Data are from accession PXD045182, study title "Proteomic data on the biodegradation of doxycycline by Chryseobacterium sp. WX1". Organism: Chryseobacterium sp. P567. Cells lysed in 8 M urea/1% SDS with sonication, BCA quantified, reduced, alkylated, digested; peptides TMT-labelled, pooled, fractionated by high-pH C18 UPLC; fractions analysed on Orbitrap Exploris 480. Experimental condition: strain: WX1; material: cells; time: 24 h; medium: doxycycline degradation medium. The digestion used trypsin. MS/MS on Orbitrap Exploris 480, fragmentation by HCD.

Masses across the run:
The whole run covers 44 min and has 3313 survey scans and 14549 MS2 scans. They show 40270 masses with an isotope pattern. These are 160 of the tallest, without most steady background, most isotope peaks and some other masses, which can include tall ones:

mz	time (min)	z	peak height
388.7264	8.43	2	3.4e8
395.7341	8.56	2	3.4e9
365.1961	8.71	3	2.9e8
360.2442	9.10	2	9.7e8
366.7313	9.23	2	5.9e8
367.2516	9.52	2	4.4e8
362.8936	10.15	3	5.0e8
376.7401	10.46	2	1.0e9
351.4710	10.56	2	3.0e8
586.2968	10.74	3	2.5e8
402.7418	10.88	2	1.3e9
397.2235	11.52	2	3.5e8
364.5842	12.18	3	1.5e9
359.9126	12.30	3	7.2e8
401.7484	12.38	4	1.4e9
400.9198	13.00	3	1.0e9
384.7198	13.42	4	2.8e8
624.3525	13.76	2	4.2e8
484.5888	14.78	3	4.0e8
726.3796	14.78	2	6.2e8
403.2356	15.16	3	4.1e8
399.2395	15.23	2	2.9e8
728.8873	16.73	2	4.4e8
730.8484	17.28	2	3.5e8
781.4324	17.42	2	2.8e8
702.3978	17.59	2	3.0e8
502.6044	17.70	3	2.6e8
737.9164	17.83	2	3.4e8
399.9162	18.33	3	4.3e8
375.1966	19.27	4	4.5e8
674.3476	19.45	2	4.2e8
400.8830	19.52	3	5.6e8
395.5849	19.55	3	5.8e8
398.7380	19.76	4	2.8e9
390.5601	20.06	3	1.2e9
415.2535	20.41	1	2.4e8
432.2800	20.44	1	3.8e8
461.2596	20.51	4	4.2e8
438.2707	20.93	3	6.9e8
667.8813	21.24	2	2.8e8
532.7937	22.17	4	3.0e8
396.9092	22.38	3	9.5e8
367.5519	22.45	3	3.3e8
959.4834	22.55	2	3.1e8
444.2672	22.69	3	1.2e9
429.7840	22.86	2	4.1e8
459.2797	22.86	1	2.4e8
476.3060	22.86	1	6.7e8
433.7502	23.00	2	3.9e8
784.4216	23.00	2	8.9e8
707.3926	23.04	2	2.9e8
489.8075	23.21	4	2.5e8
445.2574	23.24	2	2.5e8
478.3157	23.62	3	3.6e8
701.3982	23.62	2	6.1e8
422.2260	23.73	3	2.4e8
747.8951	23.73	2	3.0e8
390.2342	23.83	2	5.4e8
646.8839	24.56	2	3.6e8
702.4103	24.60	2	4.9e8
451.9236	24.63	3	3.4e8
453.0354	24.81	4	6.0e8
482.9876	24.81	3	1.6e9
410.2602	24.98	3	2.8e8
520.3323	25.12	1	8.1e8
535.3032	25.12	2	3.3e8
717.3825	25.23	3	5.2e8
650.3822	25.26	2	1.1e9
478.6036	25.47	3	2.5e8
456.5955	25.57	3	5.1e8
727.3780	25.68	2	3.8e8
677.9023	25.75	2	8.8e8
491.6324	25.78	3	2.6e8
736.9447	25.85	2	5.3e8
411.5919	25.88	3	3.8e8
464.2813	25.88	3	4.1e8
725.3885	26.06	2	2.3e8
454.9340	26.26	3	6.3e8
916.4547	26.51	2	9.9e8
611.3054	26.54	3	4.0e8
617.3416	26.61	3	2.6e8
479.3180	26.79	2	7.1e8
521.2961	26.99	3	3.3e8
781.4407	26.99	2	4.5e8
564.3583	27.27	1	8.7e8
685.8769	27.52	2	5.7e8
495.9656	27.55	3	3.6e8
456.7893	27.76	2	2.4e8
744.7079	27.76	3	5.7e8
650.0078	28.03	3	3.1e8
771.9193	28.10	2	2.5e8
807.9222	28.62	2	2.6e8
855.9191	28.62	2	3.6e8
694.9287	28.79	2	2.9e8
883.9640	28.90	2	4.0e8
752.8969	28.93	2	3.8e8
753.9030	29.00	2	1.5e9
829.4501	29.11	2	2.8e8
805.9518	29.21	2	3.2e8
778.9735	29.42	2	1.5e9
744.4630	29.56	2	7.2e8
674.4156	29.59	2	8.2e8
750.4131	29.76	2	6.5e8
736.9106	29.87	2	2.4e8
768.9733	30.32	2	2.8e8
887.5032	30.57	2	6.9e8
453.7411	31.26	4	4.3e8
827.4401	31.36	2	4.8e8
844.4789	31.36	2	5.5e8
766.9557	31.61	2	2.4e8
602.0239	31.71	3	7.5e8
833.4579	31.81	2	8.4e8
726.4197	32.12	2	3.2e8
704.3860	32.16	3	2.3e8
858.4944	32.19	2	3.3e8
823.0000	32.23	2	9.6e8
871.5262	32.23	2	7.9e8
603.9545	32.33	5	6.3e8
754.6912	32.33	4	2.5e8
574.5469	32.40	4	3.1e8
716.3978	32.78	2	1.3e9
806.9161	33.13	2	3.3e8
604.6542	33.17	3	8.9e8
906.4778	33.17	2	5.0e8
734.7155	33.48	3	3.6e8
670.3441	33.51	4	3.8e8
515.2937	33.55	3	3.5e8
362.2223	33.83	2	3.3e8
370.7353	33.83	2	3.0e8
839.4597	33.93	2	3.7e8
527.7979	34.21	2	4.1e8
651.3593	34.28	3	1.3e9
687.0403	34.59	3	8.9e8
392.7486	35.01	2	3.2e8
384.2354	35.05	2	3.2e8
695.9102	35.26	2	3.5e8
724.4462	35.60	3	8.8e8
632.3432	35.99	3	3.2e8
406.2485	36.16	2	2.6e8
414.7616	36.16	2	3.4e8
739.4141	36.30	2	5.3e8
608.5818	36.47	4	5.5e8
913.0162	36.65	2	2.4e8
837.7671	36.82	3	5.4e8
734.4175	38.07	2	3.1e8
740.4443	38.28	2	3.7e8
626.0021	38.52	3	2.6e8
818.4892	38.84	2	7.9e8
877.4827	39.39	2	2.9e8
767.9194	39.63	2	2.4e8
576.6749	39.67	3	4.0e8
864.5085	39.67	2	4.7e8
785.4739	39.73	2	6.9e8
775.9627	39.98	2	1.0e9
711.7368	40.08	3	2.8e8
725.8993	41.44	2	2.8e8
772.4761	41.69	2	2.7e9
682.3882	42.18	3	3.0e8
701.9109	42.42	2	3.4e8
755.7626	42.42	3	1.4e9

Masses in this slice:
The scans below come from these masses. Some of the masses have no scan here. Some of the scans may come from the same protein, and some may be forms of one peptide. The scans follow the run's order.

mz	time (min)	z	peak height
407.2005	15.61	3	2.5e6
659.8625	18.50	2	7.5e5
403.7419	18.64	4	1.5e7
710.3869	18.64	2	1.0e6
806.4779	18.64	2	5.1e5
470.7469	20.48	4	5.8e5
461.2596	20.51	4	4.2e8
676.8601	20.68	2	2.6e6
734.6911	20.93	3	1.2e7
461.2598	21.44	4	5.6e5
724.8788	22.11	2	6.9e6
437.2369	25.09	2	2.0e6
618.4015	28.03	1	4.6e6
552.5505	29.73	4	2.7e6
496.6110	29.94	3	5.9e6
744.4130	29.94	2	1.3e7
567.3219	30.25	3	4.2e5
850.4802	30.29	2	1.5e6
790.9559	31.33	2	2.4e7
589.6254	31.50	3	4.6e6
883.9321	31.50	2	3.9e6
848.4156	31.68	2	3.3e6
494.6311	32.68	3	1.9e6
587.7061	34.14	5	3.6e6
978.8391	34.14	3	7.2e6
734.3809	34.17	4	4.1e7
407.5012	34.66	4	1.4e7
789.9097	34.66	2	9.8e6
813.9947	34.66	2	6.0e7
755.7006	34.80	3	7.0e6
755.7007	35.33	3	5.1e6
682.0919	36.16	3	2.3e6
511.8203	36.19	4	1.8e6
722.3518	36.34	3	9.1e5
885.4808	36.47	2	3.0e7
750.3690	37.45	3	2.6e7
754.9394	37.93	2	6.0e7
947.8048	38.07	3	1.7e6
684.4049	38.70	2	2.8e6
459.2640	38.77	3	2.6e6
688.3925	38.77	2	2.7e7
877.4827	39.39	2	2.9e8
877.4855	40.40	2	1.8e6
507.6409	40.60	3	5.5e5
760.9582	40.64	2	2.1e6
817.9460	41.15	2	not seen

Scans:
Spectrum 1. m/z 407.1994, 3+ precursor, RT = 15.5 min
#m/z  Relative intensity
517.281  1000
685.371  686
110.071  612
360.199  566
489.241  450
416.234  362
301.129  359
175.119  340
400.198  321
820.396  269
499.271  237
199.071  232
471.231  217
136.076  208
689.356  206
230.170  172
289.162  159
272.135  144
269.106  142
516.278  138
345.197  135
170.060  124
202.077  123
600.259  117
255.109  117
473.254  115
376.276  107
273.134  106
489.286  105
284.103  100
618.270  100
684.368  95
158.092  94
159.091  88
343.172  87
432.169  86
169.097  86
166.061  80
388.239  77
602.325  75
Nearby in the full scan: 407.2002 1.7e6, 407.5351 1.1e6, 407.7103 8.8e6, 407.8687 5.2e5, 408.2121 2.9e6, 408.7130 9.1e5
Peptide candidates:
1) VYHMSLEANR: 99%
Marked peaks: H immonium (110.071); Y immonium (136.076); y1-17 (158.092); y1 (175.119); internal HM (269.106); y2-17 (272.135); internal YH-28 (273.134); y2 (289.162); internal YH (301.129); y3-17 (343.172); y3 (360.199); b3 (400.198); internal YHM (432.169); y4-18 (471.231); y4 (489.241); b5-18 (600.259); y5 (602.325); b5 (618.270); y6 (689.356); y7 (820.396)

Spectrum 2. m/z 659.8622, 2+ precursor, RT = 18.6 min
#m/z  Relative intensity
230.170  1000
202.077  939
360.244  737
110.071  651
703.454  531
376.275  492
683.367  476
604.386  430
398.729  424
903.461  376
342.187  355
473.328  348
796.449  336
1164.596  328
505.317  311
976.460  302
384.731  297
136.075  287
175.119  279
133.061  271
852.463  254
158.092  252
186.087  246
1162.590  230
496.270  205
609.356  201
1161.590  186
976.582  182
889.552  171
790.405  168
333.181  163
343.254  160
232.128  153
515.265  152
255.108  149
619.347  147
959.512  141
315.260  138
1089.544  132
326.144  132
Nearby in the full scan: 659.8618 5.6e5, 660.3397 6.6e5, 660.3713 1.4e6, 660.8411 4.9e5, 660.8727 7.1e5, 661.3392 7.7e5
Peptide candidates:
1) (tmt)-IGEGTSEIQR: 70%
Marked peaks: y1-17 (158.092); y1 (175.119); whole tag (230.170); a1 (315.260); b1 (343.254); y7 (790.405); b7 (903.461); y9 (976.460)

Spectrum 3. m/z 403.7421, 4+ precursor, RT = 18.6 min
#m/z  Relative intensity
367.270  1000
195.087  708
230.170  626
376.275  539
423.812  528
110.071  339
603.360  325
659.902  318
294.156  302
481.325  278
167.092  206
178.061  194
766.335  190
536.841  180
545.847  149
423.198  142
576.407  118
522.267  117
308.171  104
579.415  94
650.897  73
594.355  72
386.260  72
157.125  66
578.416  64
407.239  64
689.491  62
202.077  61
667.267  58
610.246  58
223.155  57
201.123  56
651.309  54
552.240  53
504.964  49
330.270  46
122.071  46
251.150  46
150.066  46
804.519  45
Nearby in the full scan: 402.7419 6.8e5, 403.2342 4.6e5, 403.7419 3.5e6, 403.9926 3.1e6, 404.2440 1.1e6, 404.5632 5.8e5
Peptide candidates:
1) VGHIDEDLK(tmt)K(tmt): 99%
Marked peaks: H immonium (110.071); internal GH-28 (167.092); internal GH (195.087); internal HI-28 (223.155); whole tag (230.170); internal HI (251.150); b3 (294.156); internal GHI (308.171); y2^2 (367.270); y1 (376.275); b4 (407.239); internal GHID (423.198); y3^2 (423.812); y4^2 (481.325); y9^3 (504.964); b5 (522.267); y5-18^2 (536.841); y5^2 (545.847); y6-18^2 (594.355); y6^2 (603.360); y7-18^2 (650.897); b6 (651.309); y7^2 (659.902); b7 (766.335)

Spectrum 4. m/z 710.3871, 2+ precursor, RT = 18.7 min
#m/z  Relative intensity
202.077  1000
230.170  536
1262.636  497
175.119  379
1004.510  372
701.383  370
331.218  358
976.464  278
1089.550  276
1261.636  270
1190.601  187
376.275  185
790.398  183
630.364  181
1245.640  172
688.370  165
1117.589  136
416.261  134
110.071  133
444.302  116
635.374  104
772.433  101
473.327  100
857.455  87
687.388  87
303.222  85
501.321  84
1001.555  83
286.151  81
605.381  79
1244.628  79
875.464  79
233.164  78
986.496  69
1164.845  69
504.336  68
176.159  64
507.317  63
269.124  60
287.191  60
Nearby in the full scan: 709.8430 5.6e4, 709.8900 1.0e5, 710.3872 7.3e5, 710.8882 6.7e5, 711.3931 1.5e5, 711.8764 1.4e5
Peptide candidates:
1) (tmt)-TIGEGTSEIQR: 99%
Marked peaks: y1 (175.119); whole tag (230.170); y2-17 (286.151); a1 (303.222); b1 (331.218); y3 (416.261); b2 (444.302); a3 (473.327); b3 (501.321); b4 (630.364); b5 (687.388); p-18^2 (701.383); y7 (790.398); b7-18 (857.455); b7 (875.464); y9 (976.464); b8-18 (986.496); b8 (1004.510); y10 (1089.550); b9 (1117.589); b10 (1245.640)

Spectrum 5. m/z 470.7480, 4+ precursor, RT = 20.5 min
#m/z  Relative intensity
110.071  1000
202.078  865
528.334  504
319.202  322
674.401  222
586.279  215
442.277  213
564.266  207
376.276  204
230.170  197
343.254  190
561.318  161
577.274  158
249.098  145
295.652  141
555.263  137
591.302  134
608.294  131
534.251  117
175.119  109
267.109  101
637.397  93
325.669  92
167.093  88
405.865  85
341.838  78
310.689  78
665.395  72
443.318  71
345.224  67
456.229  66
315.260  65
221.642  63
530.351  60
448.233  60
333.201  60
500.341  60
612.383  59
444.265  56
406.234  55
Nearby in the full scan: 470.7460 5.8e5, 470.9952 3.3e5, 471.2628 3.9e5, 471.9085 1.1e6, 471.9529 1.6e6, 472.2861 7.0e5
Peptide candidates:
1) (tmt)-LQGHPTTHEGLPGIR and a potassium ion in place of a proton (+37.956 Da), position not fixed by the fragments: 90%
Marked peaks: H immonium (110.071); y1 (175.119); y4^2 (221.642); whole tag (230.170); a1 (315.260); b4^2 (333.201); b1 (343.254); y3 (345.224); y11^3 (405.865); y4 (442.277); a2 (443.318); a3 (500.341); b3 (528.334); y11^2 (608.294); y6 (612.383); a4 (637.397); b4 (665.395)

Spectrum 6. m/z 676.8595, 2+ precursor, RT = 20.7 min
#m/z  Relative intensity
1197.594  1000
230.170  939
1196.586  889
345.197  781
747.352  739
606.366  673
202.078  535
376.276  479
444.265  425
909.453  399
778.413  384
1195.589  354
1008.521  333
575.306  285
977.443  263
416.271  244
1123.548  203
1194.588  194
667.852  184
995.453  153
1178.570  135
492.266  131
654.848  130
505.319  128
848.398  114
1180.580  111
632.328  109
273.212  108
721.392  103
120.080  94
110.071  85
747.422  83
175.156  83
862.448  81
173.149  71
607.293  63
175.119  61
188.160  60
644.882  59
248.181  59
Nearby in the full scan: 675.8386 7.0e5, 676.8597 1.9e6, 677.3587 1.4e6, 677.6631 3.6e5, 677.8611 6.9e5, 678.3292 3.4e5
Peptide candidates:
1) (tmt)-DVMGDTEK(tmt): 99%
Marked peaks: whole tag (230.170); b1 (345.197); y1 (376.276); a2 (416.271); b2 (444.265); y2 (505.319); b3 (575.306); y3 (606.366); b4 (632.328); p-18^2 (667.852); y4 (721.392); b5 (747.352); y5 (778.413); b6 (848.398); y6 (909.453); b7 (977.443); y7 (1008.521)

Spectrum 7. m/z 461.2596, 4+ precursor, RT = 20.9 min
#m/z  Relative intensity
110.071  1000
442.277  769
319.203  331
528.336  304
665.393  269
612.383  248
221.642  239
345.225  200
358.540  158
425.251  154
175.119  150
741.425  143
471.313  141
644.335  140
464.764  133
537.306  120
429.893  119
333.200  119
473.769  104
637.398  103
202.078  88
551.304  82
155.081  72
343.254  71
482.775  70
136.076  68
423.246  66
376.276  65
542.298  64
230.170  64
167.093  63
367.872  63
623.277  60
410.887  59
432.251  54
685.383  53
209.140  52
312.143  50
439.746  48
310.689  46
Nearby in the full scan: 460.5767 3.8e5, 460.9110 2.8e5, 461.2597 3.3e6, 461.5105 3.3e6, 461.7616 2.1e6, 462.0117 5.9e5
Compared with scan 5, the neutral mass is about 37.95 Da lighter. Recurring here: scan 5's b3, b4, b4^2, y1, y3, y4, y4^2 and y6.
Peptide candidates:
1) (tmt)-LQGHPTTHEGLPGIR: 99%
Marked peaks: H immonium (110.071); internal PG (155.081); y1 (175.119); y4^2 (221.642); whole tag (230.170); b4^2 (333.200); b1 (343.254); y3 (345.225); b8^3 (367.872); b9^3 (410.887); b6-18^2 (423.246); y4-17 (425.251); b10^3 (429.893); b6^2 (432.251); y8^2 (439.746); y4 (442.277); b2 (471.313); b7-18^2 (473.769); b7^2 (482.775); b3 (528.336); b8-18^2 (542.298); b8^2 (551.304); y6 (612.383); internal PTTHEG (623.277); a4 (637.398); b10^2 (644.335); b4 (665.393); y7 (741.425)

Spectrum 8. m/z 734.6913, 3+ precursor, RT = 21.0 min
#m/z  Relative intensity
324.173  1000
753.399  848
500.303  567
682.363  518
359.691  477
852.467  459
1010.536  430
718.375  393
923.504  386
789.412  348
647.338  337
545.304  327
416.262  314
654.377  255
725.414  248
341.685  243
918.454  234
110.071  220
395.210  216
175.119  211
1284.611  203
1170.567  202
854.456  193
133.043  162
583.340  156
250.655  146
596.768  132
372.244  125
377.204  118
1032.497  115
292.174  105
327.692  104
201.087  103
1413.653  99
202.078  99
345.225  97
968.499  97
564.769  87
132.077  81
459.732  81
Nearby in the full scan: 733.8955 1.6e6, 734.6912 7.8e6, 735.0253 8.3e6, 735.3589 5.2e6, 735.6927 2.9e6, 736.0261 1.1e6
Peptide candidates:
1) (tmt)-AAQM(ox)AAENC(cam)SAVAHEAGLR: 99%
Marked peaks: H immonium (110.071); C(cam) immonium (133.043); y1 (175.119); internal AE (201.087); y6^2 (341.685); y3 (345.225); b2 (372.244); y7^2 (377.204); y4 (416.262); b3 (500.303); y5 (545.304); b4-64 (583.340); b4 (647.338); b5-64 (654.377); y6 (682.363); b5 (718.375); b6-64 (725.414); y7 (753.399); b6 (789.412); y8 (852.467); b7-64 (854.456); b7 (918.454); y9 (923.504); b8-64 (968.499); y10 (1010.536); b8 (1032.497); y11 (1170.567); y12 (1284.611); y13 (1413.653)

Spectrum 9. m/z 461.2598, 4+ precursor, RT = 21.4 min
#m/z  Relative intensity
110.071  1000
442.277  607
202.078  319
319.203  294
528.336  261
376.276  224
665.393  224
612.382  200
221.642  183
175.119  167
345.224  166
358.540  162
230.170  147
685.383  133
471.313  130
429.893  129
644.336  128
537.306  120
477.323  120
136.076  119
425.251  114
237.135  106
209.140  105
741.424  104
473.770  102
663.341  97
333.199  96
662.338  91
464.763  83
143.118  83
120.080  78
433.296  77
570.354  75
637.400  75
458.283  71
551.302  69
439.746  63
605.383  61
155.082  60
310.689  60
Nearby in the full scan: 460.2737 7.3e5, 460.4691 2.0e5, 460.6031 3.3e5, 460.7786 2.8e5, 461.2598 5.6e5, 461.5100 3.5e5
The same precursor as scan 7. Shared peaks include scan 7's b10^3, y1, y3, y4, y4^2, y6, y7 and y8^2.
Peptide candidates:
1) (tmt)-LQGHPTTHEGLPGIR: 99%
Marked peaks: H immonium (110.071); internal PG (155.082); y1 (175.119); y4^2 (221.642); whole tag (230.170); b4^2 (333.199); y3 (345.224); y4-17 (425.251); b10^3 (429.893); y8^2 (439.746); y4 (442.277); b2 (471.313); b7-18^2 (473.770); b3 (528.336); b8^2 (551.302); y6 (612.382); a4 (637.400); b10^2 (644.336); b4 (665.393); y7 (741.424)

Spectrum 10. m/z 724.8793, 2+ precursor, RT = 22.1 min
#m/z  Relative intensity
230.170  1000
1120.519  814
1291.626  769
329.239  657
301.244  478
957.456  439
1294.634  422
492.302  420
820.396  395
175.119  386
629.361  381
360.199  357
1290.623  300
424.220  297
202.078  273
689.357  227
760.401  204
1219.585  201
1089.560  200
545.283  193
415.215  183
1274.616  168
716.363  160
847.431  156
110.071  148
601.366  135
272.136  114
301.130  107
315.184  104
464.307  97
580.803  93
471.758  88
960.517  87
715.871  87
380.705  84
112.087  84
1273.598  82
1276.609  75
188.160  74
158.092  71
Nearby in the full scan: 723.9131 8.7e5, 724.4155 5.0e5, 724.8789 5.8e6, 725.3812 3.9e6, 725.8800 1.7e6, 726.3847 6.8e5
Relative to scan 1, this peptide measures about 229.17 Da heavier. The peaks in common include that scan's y1, y3, y6 and y7. Moved by the same mass: that scan's b3 to 629.361, b5 to 847.431.
Peptide candidates:
1) (tmt)-VYHMSLEANR: 99%
Marked peaks: H immonium (110.071); R-17 immonium (112.087); y1-17 (158.092); y1 (175.119); whole tag (230.170); y2-17 (272.136); internal YH (301.130); a1 (301.244); b1 (329.239); y3 (360.199); b5-18^2 (415.215); b5^2 (424.220); a2 (464.307); b6-18^2 (471.758); b2 (492.302); b7^2 (545.283); b8^2 (580.803); a3 (601.366); b3 (629.361); y6 (689.357); p-18^2 (715.871); p-17^2 (716.363); b4 (760.401); y7 (820.396); b5 (847.431); y8 (957.456); b6 (960.517); b7 (1089.560); y9 (1120.519)

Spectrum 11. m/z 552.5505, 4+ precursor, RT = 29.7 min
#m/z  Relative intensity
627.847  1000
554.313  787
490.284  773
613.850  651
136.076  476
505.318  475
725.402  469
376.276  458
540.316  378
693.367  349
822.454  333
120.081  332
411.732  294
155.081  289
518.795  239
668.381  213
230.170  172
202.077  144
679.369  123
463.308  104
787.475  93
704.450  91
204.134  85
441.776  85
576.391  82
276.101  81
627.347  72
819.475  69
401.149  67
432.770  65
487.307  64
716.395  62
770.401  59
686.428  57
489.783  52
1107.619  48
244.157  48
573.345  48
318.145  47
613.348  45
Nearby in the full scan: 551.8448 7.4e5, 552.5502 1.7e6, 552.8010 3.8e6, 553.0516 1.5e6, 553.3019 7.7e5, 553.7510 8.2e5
Peptide candidates:
1) (tmt)-K(tmt)NYN(deam)GAFMPGYEK(tmt): 95%
Marked peaks: F immonium (120.081); Y immonium (136.076); internal PG (155.081); whole tag (230.170); y2-18^2 (244.157); internal PGY (318.145); y1 (376.276); y5^2 (411.732); b3^2 (432.770); y2-18 (487.307); b4^2 (490.284); y2 (505.318); b5^2 (518.795); b6^2 (554.313); b7^2 (627.847); y3 (668.381); b8^2 (693.367); y4 (725.402); b10^2 (770.401); y5 (822.454); b6 (1107.619)

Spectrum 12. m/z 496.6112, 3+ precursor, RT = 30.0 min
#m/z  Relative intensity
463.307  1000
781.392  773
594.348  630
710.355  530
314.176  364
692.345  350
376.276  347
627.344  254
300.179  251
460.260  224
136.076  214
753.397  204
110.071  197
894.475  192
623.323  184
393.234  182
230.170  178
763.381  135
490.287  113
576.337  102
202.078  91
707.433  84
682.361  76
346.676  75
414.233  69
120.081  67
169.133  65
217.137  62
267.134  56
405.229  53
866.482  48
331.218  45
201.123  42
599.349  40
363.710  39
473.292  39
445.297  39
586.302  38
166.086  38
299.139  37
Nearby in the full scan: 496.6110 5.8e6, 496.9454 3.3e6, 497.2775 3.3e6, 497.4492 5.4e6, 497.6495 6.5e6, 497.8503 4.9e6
Peptide candidates:
1) (tmt)-TEYSALMSK(tmt): 99%
Marked peaks: Y immonium (136.076); whole tag (230.170); b1 (331.218); y1 (376.276); y2-18 (445.297); b2 (460.260); y2 (463.307); y3-18 (576.337); y3 (594.348); b3 (623.323); a4 (682.361); b4-18 (692.345); y4 (707.433); b4 (710.355); a5 (753.397); b5-18 (763.381); b5 (781.392); a6 (866.482); b6 (894.475)

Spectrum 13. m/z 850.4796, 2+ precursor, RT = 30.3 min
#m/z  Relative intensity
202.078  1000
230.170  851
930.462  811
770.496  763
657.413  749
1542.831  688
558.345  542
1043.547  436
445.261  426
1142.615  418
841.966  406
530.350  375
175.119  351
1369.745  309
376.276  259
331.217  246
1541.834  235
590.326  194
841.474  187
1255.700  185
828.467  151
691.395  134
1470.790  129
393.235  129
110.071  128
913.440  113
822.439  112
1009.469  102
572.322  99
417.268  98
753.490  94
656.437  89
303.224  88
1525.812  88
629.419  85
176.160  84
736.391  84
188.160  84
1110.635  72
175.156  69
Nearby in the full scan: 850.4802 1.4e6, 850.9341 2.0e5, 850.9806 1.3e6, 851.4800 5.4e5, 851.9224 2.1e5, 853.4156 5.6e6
Peptide candidates:
1) (tmt)-TNIVLPNETNSLR: 99%
Marked peaks: y1 (175.119); whole tag (230.170); a1 (303.224); b1 (331.217); a2 (417.268); b2 (445.261); a3 (530.350); b3 (558.345); y5 (590.326); a4 (629.419); b4 (657.413); b5 (770.496); p-18^2 (841.474); p-17^2 (841.966); y8-17 (913.440); y8 (930.462); y9 (1043.547); b8 (1110.635); y10 (1142.615); y11 (1255.700); y12 (1369.745)

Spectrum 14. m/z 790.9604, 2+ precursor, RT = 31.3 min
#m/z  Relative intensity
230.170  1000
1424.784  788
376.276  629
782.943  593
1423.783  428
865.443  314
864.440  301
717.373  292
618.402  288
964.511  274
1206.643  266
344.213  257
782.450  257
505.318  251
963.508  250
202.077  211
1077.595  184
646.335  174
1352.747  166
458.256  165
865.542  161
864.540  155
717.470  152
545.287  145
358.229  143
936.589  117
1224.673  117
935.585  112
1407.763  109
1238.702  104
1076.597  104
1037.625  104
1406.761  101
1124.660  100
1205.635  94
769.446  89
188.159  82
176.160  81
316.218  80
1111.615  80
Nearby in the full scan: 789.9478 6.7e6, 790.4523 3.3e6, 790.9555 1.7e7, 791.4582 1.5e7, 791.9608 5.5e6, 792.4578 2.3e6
Peptide candidates:
1) (tmt)-NNSTAFVLEK(tmt): 90%
Marked peaks: whole tag (230.170); a1 (316.218); b1 (344.213); y1 (376.276); b2 (458.256); y2 (505.318); b3 (545.287); y3 (618.402); b4 (646.335); b5 (717.373); y4 (717.470); b6 (864.440); y5 (864.540); b6+i (865.443); y5+i (865.542); b7 (963.508); b7+i (964.511); b8 (1076.597); b9 (1205.635)

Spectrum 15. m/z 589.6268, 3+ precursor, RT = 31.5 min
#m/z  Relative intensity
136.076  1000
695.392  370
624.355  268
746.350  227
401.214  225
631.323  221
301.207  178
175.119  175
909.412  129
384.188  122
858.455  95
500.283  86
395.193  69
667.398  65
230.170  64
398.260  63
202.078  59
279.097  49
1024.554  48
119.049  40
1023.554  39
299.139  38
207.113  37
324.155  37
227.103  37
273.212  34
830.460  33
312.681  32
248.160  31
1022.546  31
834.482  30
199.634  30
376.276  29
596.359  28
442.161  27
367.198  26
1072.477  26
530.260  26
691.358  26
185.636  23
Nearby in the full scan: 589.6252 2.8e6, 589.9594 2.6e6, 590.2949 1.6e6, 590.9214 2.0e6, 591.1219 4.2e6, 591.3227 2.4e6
Peptide candidates:
1) (tmt)-APPEAYYDMVPER: 99%
Marked peaks: Y immonium (136.076); y1 (175.119); internal PE (227.103); whole tag (230.170); a1 (273.212); internal YD (279.097); b1 (301.207); internal PPE (324.155); y3-17 (384.188); internal PPEA (395.193); b2 (398.260); y3 (401.214); internal YYD (442.161); y4 (500.283); a4 (596.359); b4 (624.355); y5 (631.323); a5 (667.398); b5 (695.392); y6 (746.350); a6 (830.460); b6 (858.455); y7 (909.412); y8 (1072.477)

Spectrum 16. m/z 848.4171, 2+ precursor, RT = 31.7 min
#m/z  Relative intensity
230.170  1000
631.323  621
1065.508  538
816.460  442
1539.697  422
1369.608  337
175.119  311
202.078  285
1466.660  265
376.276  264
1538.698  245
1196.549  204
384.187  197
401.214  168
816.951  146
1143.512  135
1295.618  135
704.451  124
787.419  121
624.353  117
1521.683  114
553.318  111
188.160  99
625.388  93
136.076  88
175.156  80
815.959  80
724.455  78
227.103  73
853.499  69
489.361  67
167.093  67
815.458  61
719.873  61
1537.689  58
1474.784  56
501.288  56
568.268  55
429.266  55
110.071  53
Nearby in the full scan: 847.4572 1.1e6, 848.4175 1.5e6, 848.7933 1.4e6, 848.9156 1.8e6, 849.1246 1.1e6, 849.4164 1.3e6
Compared with scan 15, this peptide measures about 71.04 Da lighter. The peaks in common include scan 15's y1, y3 and y5. Moved by the same mass: scan 15's b4 to 553.318 (b3 here), b5 to 624.353 (b4 here), b6 to 787.419 (b5 here).
Peptide candidates:
1) (tmt)-PPEAYYDMVPER: 99%
Marked peaks: Y immonium (136.076); y1 (175.119); internal PE (227.103); whole tag (230.170); y3-17 (384.187); y3 (401.214); b3 (553.318); b4 (624.353); y5 (631.323); b5 (787.419); b7 (1065.508); y9 (1143.512); b8 (1196.549); b9 (1295.618); y11 (1369.608)

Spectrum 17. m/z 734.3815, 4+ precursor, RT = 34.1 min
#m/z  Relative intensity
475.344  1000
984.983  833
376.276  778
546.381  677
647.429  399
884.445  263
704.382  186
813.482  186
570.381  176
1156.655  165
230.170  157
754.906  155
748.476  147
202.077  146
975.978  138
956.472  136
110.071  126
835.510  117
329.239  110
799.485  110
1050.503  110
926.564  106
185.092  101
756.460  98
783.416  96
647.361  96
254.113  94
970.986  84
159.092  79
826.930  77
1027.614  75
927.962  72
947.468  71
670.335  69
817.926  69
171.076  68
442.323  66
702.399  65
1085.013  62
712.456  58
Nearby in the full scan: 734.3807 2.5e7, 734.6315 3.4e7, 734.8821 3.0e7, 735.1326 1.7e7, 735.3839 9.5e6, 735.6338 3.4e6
Peptide candidates:
1) (tmt)-VIGAWGLTEHNTGSDSGGMSTTAVK(tmt): 99%
Marked peaks: H immonium (110.071); W immonium (159.092); whole tag (230.170); b1 (329.239); y1 (376.276); b2 (442.323); y2 (475.344); y3 (546.381); b4 (570.381); b10^2 (647.361); y4 (647.429); b11^2 (704.382); y5 (748.476); b12^2 (754.906); b5 (756.460); b13^2 (783.416); b6 (813.482); b14-18^2 (817.926); b14^2 (826.930); y6 (835.510); b15^2 (884.445); b7 (926.564); b16^2 (927.962); b17-18^2 (947.468); b17^2 (956.472); b18-18^2 (975.978); b18^2 (984.983); b8 (1027.614); b19^2 (1050.503); b20-18^2 (1085.013); b9 (1156.655)

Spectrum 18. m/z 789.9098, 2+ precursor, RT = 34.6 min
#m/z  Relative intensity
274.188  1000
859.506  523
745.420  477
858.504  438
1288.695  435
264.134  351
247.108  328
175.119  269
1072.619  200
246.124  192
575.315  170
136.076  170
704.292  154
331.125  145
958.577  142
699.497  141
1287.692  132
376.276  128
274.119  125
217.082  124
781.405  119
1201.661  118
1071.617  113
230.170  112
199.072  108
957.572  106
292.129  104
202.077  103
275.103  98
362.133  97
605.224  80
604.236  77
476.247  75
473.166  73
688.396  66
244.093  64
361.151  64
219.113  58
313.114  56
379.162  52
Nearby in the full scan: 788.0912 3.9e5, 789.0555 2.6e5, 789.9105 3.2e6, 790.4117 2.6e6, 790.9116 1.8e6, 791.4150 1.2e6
Peptide candidates:
1) QYSENVLGIVSDVR: 99%
Marked peaks: Y immonium (136.076); y1 (175.119); internal SE-18 (199.072); internal SE (217.082); internal EN (244.093); a2 (264.134); b2-18 (274.119); y2 (274.188); b2-17 (275.103); b2 (292.129); internal SEN-18 (313.114); internal SEN (331.125); b3-18 (361.151); b3-17 (362.133); b3 (379.162); y4 (476.247); y5 (575.315); b5-18 (604.236); b5-17 (605.224); y6 (688.396); b6-17 (704.292); y7 (745.420); y8 (858.504); y9 (957.572); y10 (1071.617); y12 (1287.692)

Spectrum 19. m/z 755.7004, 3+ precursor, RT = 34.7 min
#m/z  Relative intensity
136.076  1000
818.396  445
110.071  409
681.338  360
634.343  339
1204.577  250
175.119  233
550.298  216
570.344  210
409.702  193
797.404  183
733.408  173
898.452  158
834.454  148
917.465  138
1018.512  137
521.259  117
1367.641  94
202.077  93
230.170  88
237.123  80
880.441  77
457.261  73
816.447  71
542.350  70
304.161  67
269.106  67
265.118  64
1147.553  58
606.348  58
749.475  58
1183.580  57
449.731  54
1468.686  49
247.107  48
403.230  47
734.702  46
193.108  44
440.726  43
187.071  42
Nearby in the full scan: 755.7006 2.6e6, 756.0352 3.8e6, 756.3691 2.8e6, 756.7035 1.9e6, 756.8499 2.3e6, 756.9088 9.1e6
Peptide candidates:
1) (tmt)-M(ox)SGIYTYGETVHMFVER: 99%
Marked peaks: H immonium (110.071); Y immonium (136.076); y1 (175.119); internal GE (187.071); whole tag (230.170); internal YT-28 (237.123); internal YT-18 (247.107); internal YT (265.118); internal HM (269.106); y2 (304.161); y3 (403.230); y6^2 (409.702); b3-64 (457.261); b3 (521.259); y4 (550.298); b4-64 (570.344); a4 (606.348); b4 (634.343); y5 (681.338); b5-64 (733.408); b5 (797.404); y6 (818.396); b6-64 (834.454); b6-18 (880.441); b6 (898.452); y7 (917.465); y8 (1018.512); y9 (1147.553); b9-64 (1183.580); y10 (1204.577); y11 (1367.641); y12 (1468.686)

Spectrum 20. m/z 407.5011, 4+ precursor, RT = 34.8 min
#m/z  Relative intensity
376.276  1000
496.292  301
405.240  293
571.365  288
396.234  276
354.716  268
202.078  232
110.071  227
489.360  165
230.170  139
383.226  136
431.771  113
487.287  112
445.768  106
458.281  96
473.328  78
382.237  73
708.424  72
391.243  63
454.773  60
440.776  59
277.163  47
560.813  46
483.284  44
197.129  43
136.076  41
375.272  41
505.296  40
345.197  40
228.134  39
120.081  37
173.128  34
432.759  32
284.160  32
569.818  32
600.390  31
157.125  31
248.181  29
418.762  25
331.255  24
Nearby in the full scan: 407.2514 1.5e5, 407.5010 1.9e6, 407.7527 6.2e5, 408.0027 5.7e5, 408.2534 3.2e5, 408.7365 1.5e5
Peptide candidates:
1) (tmt)-DIIHTVTELK(tmt): 99%
Marked peaks: H immonium (110.071); whole tag (230.170); b1 (345.197); b4^2 (354.716); y1 (376.276); b5-18^2 (396.234); b5^2 (405.240); b6-18^2 (445.768); b6^2 (454.773); b2 (458.281); y2 (489.360); b7-18^2 (496.292); b7^2 (505.296); b8-18^2 (560.813); b8^2 (569.818); b3 (571.365); y3-18 (600.390); b4 (708.424)

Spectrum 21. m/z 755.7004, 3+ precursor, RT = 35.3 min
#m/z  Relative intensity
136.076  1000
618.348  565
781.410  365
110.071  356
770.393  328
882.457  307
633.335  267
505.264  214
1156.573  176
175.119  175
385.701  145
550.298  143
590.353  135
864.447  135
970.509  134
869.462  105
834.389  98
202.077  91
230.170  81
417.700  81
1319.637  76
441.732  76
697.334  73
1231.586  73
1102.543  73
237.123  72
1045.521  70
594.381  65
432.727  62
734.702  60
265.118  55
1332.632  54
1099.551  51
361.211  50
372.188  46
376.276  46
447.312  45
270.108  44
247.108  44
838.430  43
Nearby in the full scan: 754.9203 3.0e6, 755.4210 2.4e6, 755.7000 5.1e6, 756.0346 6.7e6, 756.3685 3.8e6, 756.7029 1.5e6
Peptide candidates:
1) (tmt)-MSGIYTYGETVHM(ox)FVER: 99%
Marked peaks: H immonium (110.071); Y immonium (136.076); y1 (175.119); whole tag (230.170); internal YT-28 (237.123); internal YT-18 (247.108); internal YT (265.118); b1 (361.211); y6-64^2 (385.701); y6^2 (417.700); b3 (505.264); y4 (550.298); a4 (590.353); b4 (618.348); y5-64 (633.335); y5 (697.334); y6-64 (770.393); b5 (781.410); y6 (834.389); b6-18 (864.447); y7-64 (869.462); b6 (882.457); y8-64 (970.509); b7 (1045.521); y9-64 (1099.551); b8 (1102.543); y10-64 (1156.573); b9 (1231.586); y11-64 (1319.637); b10 (1332.632)

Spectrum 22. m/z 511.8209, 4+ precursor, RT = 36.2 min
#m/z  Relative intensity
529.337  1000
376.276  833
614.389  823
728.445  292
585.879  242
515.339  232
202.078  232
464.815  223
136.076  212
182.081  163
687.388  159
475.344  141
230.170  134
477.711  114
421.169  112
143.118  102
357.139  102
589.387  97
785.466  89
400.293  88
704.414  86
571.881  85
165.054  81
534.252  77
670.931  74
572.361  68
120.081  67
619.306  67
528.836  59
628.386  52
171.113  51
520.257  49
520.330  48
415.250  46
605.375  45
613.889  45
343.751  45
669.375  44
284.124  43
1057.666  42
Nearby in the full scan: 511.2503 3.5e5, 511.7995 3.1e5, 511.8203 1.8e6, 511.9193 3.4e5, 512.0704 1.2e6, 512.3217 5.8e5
Peptide candidates:
1) (tmt)-K(tmt)VLEEIGLDNVK(tmt): 99%
Marked peaks: internal IG-28 (143.118); internal IG (171.113); whole tag (230.170); b2^2 (343.751); y1 (376.276); b3^2 (400.293); b4^2 (464.815); y2 (475.344); b5-18^2 (520.330); b5^2 (529.337); y3-17 (572.361); b6^2 (585.879); y3 (589.387); b7^2 (614.389); b8^2 (670.931); y4-17 (687.388); y4 (704.414); b9^2 (728.445); b10^2 (785.466); b5 (1057.666)

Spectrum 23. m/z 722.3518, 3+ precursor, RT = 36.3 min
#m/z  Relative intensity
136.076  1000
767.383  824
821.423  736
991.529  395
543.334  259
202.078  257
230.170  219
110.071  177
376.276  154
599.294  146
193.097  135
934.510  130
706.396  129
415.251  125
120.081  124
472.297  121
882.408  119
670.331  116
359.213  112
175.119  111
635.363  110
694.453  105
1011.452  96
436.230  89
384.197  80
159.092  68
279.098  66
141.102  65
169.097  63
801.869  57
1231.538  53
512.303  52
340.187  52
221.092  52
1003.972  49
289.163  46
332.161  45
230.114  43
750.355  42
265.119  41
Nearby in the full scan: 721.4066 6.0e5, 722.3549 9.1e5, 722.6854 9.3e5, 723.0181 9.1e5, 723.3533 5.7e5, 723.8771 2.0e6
Peptide candidates:
1) (tmt)-EIAYDLGYEDPAYFNR: 99%
Marked peaks: F immonium (120.081); Y immonium (136.076); internal PA-28 (141.102); internal PA (169.097); y1 (175.119); internal GY-28 (193.097); internal GY (221.092); whole tag (230.170); internal YD (279.098); y2 (289.163); internal PAY (332.161); b1 (359.213); y6^2 (384.197); y3 (436.230); b2 (472.297); b3 (543.334); y4 (599.294); y5 (670.331); b4 (706.396); y6-17 (750.355); y6 (767.383); b5 (821.423); y7 (882.408); b6 (934.510); b7 (991.529); y8 (1011.452); y10 (1231.538)

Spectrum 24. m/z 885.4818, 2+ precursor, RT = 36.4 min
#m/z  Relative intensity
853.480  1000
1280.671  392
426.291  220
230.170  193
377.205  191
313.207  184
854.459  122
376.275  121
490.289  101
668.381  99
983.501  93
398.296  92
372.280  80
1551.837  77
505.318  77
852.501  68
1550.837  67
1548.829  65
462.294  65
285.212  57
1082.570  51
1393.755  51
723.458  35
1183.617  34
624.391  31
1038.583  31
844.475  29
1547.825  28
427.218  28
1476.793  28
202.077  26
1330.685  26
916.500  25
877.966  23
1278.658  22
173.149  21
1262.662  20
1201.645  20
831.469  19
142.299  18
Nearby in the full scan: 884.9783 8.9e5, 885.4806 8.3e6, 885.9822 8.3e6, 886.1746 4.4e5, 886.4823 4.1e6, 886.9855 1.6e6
Peptide candidates:
1) (tmt)-M(ox)IPTVEWYEK(tmt): 99%
Marked peaks: whole tag (230.170); y1 (376.275); b1 (377.205); b2-64 (426.291); internal PTVE (427.218); a2 (462.294); b2 (490.289); y2 (505.318); b4-64 (624.391); y3 (668.381); b5-64 (723.458); b6-64 (852.501); p-64^2 (853.480); y4 (854.459); b6 (916.500); y5 (983.501); b7-64 (1038.583); y6 (1082.570); y7 (1183.617); b8-64 (1201.645); y8-18 (1262.662); y8 (1280.671); b9-64 (1330.685); y9 (1393.755)

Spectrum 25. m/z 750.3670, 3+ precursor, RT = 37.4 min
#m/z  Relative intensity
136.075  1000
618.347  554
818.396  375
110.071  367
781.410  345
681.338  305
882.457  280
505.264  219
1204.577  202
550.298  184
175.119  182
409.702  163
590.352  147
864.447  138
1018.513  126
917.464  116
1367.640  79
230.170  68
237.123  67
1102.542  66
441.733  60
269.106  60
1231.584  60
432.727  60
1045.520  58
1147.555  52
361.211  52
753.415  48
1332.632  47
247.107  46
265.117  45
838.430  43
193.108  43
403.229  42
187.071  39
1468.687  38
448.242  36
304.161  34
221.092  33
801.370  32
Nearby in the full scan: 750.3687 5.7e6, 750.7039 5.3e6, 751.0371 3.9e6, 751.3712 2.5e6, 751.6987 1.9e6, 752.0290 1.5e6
Against scan 19, this peptide measures about 16.00 Da lighter. Recurring here: scan 19's y6, y6^2, y7, y8, y9, y10, y11 and y12. Moved by the same mass: that scan's b3 to 505.264, b4 to 618.347, b5 to 781.410, b6 to 882.457.
Peptide candidates:
1) (tmt)-MSGIYTYGETVHMFVER: 99%
Marked peaks: H immonium (110.071); Y immonium (136.075); y1 (175.119); internal GE (187.071); internal YG (221.092); whole tag (230.170); internal YT-28 (237.123); internal YT-18 (247.107); internal YT (265.117); internal HM (269.106); y2 (304.161); b1 (361.211); y3 (403.229); y6^2 (409.702); b2 (448.242); b3 (505.264); y4 (550.298); a4 (590.352); b4 (618.347); y5 (681.338); a5 (753.415); b5 (781.410); y6-17 (801.370); y6 (818.396); b6-18 (864.447); b6 (882.457); y7 (917.464); y8 (1018.513); b7 (1045.520); b8 (1102.542); y9 (1147.555); y10 (1204.577); b9 (1231.584); b10 (1332.632); y11 (1367.640); y12 (1468.687)

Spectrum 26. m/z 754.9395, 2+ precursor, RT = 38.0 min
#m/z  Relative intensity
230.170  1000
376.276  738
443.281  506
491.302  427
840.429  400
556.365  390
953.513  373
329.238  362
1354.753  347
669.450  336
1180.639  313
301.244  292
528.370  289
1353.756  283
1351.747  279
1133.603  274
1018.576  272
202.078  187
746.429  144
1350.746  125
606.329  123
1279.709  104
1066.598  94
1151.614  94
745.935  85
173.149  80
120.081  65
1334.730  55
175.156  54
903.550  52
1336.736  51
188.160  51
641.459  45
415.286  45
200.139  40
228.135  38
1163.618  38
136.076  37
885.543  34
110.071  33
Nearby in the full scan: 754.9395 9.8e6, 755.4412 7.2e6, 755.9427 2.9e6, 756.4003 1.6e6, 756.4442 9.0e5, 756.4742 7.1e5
Peptide candidates:
1) (tmt)-VNILSFDDK(tmt): 99%
Marked peaks: F immonium (120.081); internal NI-28 (200.139); internal NI (228.135); whole tag (230.170); a1 (301.244); b1 (329.238); y1 (376.276); a2 (415.286); b2 (443.281); y2 (491.302); a3 (528.370); b3 (556.365); y3 (606.329); a4 (641.459); b4 (669.450); p-18^2 (745.935); p-17^2 (746.429); y5 (840.429); b6-18 (885.543); b6 (903.550); y6 (953.513); b7 (1018.576); y7 (1066.598); b8 (1133.603); y8-17 (1163.618); y8 (1180.639)

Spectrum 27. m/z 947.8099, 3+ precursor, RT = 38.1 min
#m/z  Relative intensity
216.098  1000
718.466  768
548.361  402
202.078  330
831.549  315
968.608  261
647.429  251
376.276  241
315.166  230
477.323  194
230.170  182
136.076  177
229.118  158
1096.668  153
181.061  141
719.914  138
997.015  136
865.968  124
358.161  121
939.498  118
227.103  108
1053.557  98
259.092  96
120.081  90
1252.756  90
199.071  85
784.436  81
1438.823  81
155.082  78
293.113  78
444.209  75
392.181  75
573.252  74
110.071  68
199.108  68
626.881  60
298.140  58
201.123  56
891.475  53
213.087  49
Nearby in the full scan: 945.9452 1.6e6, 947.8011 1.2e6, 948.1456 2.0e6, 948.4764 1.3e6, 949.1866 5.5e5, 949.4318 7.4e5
Peptide candidates:
1) SQVEEYLDFYEGEGVQHIAVATK(tmt): 99%
Marked peaks: H immonium (110.071); F immonium (120.081); Y immonium (136.076); b2-17 (199.071); internal VE-28 (201.123); b2 (216.098); internal VE (229.118); whole tag (230.170); internal EE (259.092); internal EY (293.113); b3-17 (298.140); b3 (315.166); internal VEE (358.161); y1 (376.276); internal YLD (392.181); b4 (444.209); y2 (477.323); y3 (548.361); b5 (573.252); y10^2 (626.881); y4 (647.429); y5 (718.466); y12^2 (719.914); y13^2 (784.436); y6 (831.549); y14^2 (865.968); y15^2 (939.498); y7 (968.608); y16^2 (997.015); y17^2 (1053.557); y8 (1096.668); y10 (1252.756); y12 (1438.823)

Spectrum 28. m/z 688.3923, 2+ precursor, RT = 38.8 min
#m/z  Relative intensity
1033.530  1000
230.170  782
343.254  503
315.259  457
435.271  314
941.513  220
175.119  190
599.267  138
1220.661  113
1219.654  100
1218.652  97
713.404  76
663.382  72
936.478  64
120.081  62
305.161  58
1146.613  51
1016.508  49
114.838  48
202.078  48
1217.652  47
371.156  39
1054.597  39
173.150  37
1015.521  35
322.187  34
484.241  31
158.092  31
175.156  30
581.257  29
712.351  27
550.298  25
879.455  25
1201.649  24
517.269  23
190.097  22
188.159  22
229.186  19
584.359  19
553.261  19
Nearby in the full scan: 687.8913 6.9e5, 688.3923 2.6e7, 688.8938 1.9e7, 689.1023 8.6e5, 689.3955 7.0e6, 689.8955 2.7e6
Peptide candidates:
1) (tmt)-IPGSELDIFR: 99%
Marked peaks: F immonium (120.081); y1-17 (158.092); y1 (175.119); whole tag (230.170); y2-17 (305.161); a1 (315.259); y2 (322.187); b1 (343.254); internal PGSE (371.156); y3 (435.271); internal PGSEL (484.241); y9^2 (517.269); y4 (550.298); b4 (584.359); internal PGSELD (599.267); y5 (663.382); b5 (713.404); y7 (879.455); y8 (936.478); b7 (941.513); y9-18 (1015.521); y9-17 (1016.508); y9 (1033.530); b8 (1054.597)

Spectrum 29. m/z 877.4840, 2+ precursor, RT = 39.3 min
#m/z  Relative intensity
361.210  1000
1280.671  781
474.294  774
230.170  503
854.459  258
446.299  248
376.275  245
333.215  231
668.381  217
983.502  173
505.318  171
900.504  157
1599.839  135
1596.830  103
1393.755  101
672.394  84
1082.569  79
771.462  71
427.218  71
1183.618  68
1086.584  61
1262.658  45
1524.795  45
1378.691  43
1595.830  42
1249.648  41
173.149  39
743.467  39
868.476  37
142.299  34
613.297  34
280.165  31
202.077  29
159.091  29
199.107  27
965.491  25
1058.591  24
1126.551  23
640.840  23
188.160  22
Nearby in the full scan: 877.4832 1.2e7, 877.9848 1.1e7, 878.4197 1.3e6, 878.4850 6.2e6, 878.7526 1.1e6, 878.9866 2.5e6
Against scan 24, this peptide measures about 16.00 Da lighter. Shared peaks include scan 24's y2, y3, y4, y5, y6, y7, y8 and y9. Moved by the same mass: that scan's b1 to 361.210, b2 to 474.294, b6 to 900.504.
Peptide candidates:
1) (tmt)-MIPTVEWYEK(tmt): 99%
Marked peaks: W immonium (159.091); internal PT (199.107); whole tag (230.170); a1 (333.215); b1 (361.210); y1 (376.275); internal PTVE (427.218); a2 (446.299); b2 (474.294); y2 (505.318); internal PTVEW (613.297); y8^2 (640.840); y3 (668.381); b4 (672.394); a5 (743.467); b5 (771.462); y4 (854.459); p-18^2 (868.476); b6 (900.504); y5-18 (965.491); y5 (983.502); a7 (1058.591); y6 (1082.569); b7 (1086.584); y7 (1183.618); b8 (1249.648); y8-18 (1262.658); y8 (1280.671); b9 (1378.691); y9 (1393.755)

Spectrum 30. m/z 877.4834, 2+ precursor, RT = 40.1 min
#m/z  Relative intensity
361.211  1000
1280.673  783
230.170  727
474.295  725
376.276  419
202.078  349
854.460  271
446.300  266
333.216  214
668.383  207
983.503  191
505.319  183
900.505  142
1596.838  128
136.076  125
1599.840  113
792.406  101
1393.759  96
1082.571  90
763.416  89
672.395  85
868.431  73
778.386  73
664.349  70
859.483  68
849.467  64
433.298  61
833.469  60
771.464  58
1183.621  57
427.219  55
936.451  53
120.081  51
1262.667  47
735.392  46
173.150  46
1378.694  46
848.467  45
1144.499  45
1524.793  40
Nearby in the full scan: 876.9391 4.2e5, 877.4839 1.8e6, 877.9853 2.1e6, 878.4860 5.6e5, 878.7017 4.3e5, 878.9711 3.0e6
Same precursor as scan 29. Shared peaks include scan 29's y2, y3, y4, y5, y6, y7, y8 and y9.
Peptide candidates:
1) (tmt)-MIPTVEWYEK(tmt): 99%
Marked peaks: Y immonium (136.076); whole tag (230.170); a1 (333.216); b1 (361.211); y1 (376.276); internal PTVE (427.219); a2 (446.300); b2 (474.295); y2 (505.319); y3 (668.383); b4 (672.395); b5 (771.464); y4 (854.460); b6 (900.505); y5 (983.503); y6 (1082.571); y7 (1183.621); y8-18 (1262.667); y8 (1280.673); b9 (1378.694); y9 (1393.759)

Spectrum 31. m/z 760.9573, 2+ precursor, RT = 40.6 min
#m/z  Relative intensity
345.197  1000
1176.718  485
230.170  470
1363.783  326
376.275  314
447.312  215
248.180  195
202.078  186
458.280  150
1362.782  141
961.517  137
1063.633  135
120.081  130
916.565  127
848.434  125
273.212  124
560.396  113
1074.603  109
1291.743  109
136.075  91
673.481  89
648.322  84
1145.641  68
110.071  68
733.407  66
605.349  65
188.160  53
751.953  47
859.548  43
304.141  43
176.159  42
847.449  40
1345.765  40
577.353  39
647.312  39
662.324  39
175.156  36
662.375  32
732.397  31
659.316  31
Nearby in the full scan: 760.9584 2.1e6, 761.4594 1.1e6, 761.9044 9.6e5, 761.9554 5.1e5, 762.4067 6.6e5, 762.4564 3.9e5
Peptide candidates:
1) (tmt)-N(deam)LFGGELLAK(tmt): 99%
Marked peaks: F immonium (120.081); whole tag (230.170); b1 (345.197); y1 (376.275); y2 (447.312); b2 (458.280); y3 (560.396); a3 (577.353); b3 (605.349); b4 (662.375); y4 (673.481); p-18^2 (751.953); b6 (848.434); y6 (859.548); y7 (916.565); b7 (961.517); y8 (1063.633); b8 (1074.603); b9 (1145.641); y9 (1176.718)

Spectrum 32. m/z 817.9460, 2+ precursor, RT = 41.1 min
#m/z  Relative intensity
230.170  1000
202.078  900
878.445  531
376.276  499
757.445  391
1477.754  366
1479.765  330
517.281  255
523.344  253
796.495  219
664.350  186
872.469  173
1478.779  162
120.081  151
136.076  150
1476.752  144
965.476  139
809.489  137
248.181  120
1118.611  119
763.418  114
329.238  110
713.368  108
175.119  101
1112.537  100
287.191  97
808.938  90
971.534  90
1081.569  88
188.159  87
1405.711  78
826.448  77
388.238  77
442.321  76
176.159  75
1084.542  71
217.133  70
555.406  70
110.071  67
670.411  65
Peptide candidates:
1) (tmt)-GTEFVDSFFK(tmt): 99%
Marked peaks: F immonium (120.081); whole tag (230.170); b1 (287.191); y1 (376.276); b2 (388.238); b3 (517.281); y2 (523.344); b4 (664.350); y3 (670.411); y4 (757.445); b5 (763.418); p-18^2 (808.938); y5 (872.469); b6 (878.445); b7 (965.476); y6 (971.534); a8 (1084.542); b8 (1112.537); y7 (1118.611)

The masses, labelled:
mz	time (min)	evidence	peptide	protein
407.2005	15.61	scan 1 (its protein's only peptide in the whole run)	VYHMSLEANR	DUF4254 domain-containing protein (A0A411DSK4) (rests on one peptide)
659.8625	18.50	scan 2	(tmt)-IGEGTSEIQR (uncertain)	Cyclohexane-1-carbonyl-CoA dehydrogenase (A0A0N0ZWH3), if the peptide is right
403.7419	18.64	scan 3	VGHIDEDLK(tmt)K(tmt)	hppD
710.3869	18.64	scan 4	(tmt)-TIGEGTSEIQR	Cyclohexane-1-carbonyl-CoA dehydrogenase (A0A0N0ZWH3)
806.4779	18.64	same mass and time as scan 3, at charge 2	VGHIDEDLK(tmt)K(tmt)	hppD
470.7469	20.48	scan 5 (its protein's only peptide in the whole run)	(tmt)-LQGHPTTHEGLPGIR, carrying a potassium ion in place of a proton (+37.956 Da) at an undetermined site	Transketolase (A0A0N0IV37) (rests on one peptide)
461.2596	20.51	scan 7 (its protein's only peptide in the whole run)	(tmt)-LQGHPTTHEGLPGIR	Transketolase (A0A0N0IV37) (rests on one peptide)
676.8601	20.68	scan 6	(tmt)-DVMGDTEK(tmt)	Erythromycin biosynthesis protein CIII-like C-terminal domain-containing protein (A0A411DKM4)
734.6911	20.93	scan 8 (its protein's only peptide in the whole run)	(tmt)-AAQM(ox)AAENC(cam)SAVAHEAGLR	rpsK (rests on one peptide)
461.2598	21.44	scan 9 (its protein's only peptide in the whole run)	(tmt)-LQGHPTTHEGLPGIR	Transketolase (A0A0N0IV37) (rests on one peptide)
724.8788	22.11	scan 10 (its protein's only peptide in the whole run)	(tmt)-VYHMSLEANR	DUF4254 domain-containing protein (A0A411DSK4) (rests on one peptide)
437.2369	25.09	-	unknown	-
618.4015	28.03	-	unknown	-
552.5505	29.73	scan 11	(tmt)-K(tmt)NYN(deam)GAFMPGYEK(tmt)	hppD
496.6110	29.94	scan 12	(tmt)-TEYSALMSK(tmt)	hppD
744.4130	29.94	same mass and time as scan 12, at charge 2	(tmt)-TEYSALMSK(tmt)	hppD
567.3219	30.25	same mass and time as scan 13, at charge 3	(tmt)-TNIVLPNETNSLR	Acyl-CoA thioesterase (A0A411DNX0)
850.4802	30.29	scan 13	(tmt)-TNIVLPNETNSLR	Acyl-CoA thioesterase (A0A411DNX0)
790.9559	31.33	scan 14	(tmt)-NNSTAFVLEK(tmt)	Cyclohexane-1-carbonyl-CoA dehydrogenase (A0A0N0ZWH3)
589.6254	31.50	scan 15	(tmt)-APPEAYYDMVPER	hppD
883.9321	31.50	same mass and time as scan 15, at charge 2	(tmt)-APPEAYYDMVPER	hppD
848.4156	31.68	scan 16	(tmt)-PPEAYYDMVPER	hppD
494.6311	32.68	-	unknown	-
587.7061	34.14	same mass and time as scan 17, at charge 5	(tmt)-VIGAWGLTEHNTGSDSGGMSTTAVK(tmt)	Cyclohexane-1-carbonyl-CoA dehydrogenase (A0A0N0ZWH3)
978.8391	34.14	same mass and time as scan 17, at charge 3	(tmt)-VIGAWGLTEHNTGSDSGGMSTTAVK(tmt)	Cyclohexane-1-carbonyl-CoA dehydrogenase (A0A0N0ZWH3)
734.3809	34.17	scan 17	(tmt)-VIGAWGLTEHNTGSDSGGMSTTAVK(tmt)	Cyclohexane-1-carbonyl-CoA dehydrogenase (A0A0N0ZWH3)
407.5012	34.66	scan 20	(tmt)-DIIHTVTELK(tmt)	hppD
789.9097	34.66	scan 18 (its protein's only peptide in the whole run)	QYSENVLGIVSDVR	SDR family oxidoreductase (A0A411DIK6) (rests on one peptide)
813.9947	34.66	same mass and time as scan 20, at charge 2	(tmt)-DIIHTVTELK(tmt)	hppD
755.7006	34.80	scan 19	(tmt)-M(ox)SGIYTYGETVHMFVER	hppD
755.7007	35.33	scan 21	(tmt)-MSGIYTYGETVHM(ox)FVER	hppD
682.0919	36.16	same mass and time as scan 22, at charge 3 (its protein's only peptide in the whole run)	(tmt)-K(tmt)VLEEIGLDNVK(tmt)	Polyprenol monophosphomannose synthase (A0A3G5YWB6) (rests on one peptide)
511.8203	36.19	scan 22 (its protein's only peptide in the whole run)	(tmt)-K(tmt)VLEEIGLDNVK(tmt)	Polyprenol monophosphomannose synthase (A0A3G5YWB6) (rests on one peptide)
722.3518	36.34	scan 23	(tmt)-EIAYDLGYEDPAYFNR	AraC family transcriptional regulator (A0A411DRH3)
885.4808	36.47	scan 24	(tmt)-M(ox)IPTVEWYEK(tmt)	hppD
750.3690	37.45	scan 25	(tmt)-MSGIYTYGETVHMFVER	hppD
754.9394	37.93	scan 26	(tmt)-VNILSFDDK(tmt)	hppD
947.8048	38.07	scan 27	SQVEEYLDFYEGEGVQHIAVATK(tmt)	hppD
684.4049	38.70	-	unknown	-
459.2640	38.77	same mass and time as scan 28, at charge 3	(tmt)-IPGSELDIFR	AraC family transcriptional regulator (A0A411DRH3)
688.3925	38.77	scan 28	(tmt)-IPGSELDIFR	AraC family transcriptional regulator (A0A411DRH3)
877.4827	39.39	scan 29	(tmt)-MIPTVEWYEK(tmt)	hppD
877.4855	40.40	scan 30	(tmt)-MIPTVEWYEK(tmt)	hppD
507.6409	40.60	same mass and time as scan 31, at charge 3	(tmt)-N(deam)LFGGELLAK(tmt)	Acyl-CoA thioesterase (A0A411DNX0)
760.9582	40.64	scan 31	(tmt)-N(deam)LFGGELLAK(tmt)	Acyl-CoA thioesterase (A0A411DNX0)
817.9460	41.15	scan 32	(tmt)-GTEFVDSFFK(tmt)	ftsY

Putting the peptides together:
- Scans 3, 11, 12, 15, 16, 19, 20, 21, 24, 25, 26, 27, 29 and 30: 10 peptides of 4-hydroxyphenylpyruvate dioxygenase (hppD, A0A411DQ73, Chryseobacterium indologenes). These scans cover residues 135-164, 191-200, 205-213, 217-225, 248-280 and 289-311 of its 376 residues.
- Scans 4, 14 and 17: 3 peptides of Cyclohexane-1-carbonyl-CoA dehydrogenase (AOB46_12260, A0A0N0ZWH3, Chryseobacterium indologenes). These scans cover residues 119-143, 179-188 and 360-370 of its 379 residues. Scan 2 may belong here too.
- Scans 13 and 31: 2 peptides of Acyl-CoA thioesterase (EU348_13110, A0A411DNX0, Chryseobacterium indologenes). These scans cover residues 15-37 of its 180 residues.
- Scans 23 and 28: 2 peptides of AraC family transcriptional regulator (EU348_17855, A0A411DRH3, Chryseobacterium indologenes). These scans cover residues 172-181 and 248-263 of its 288 residues.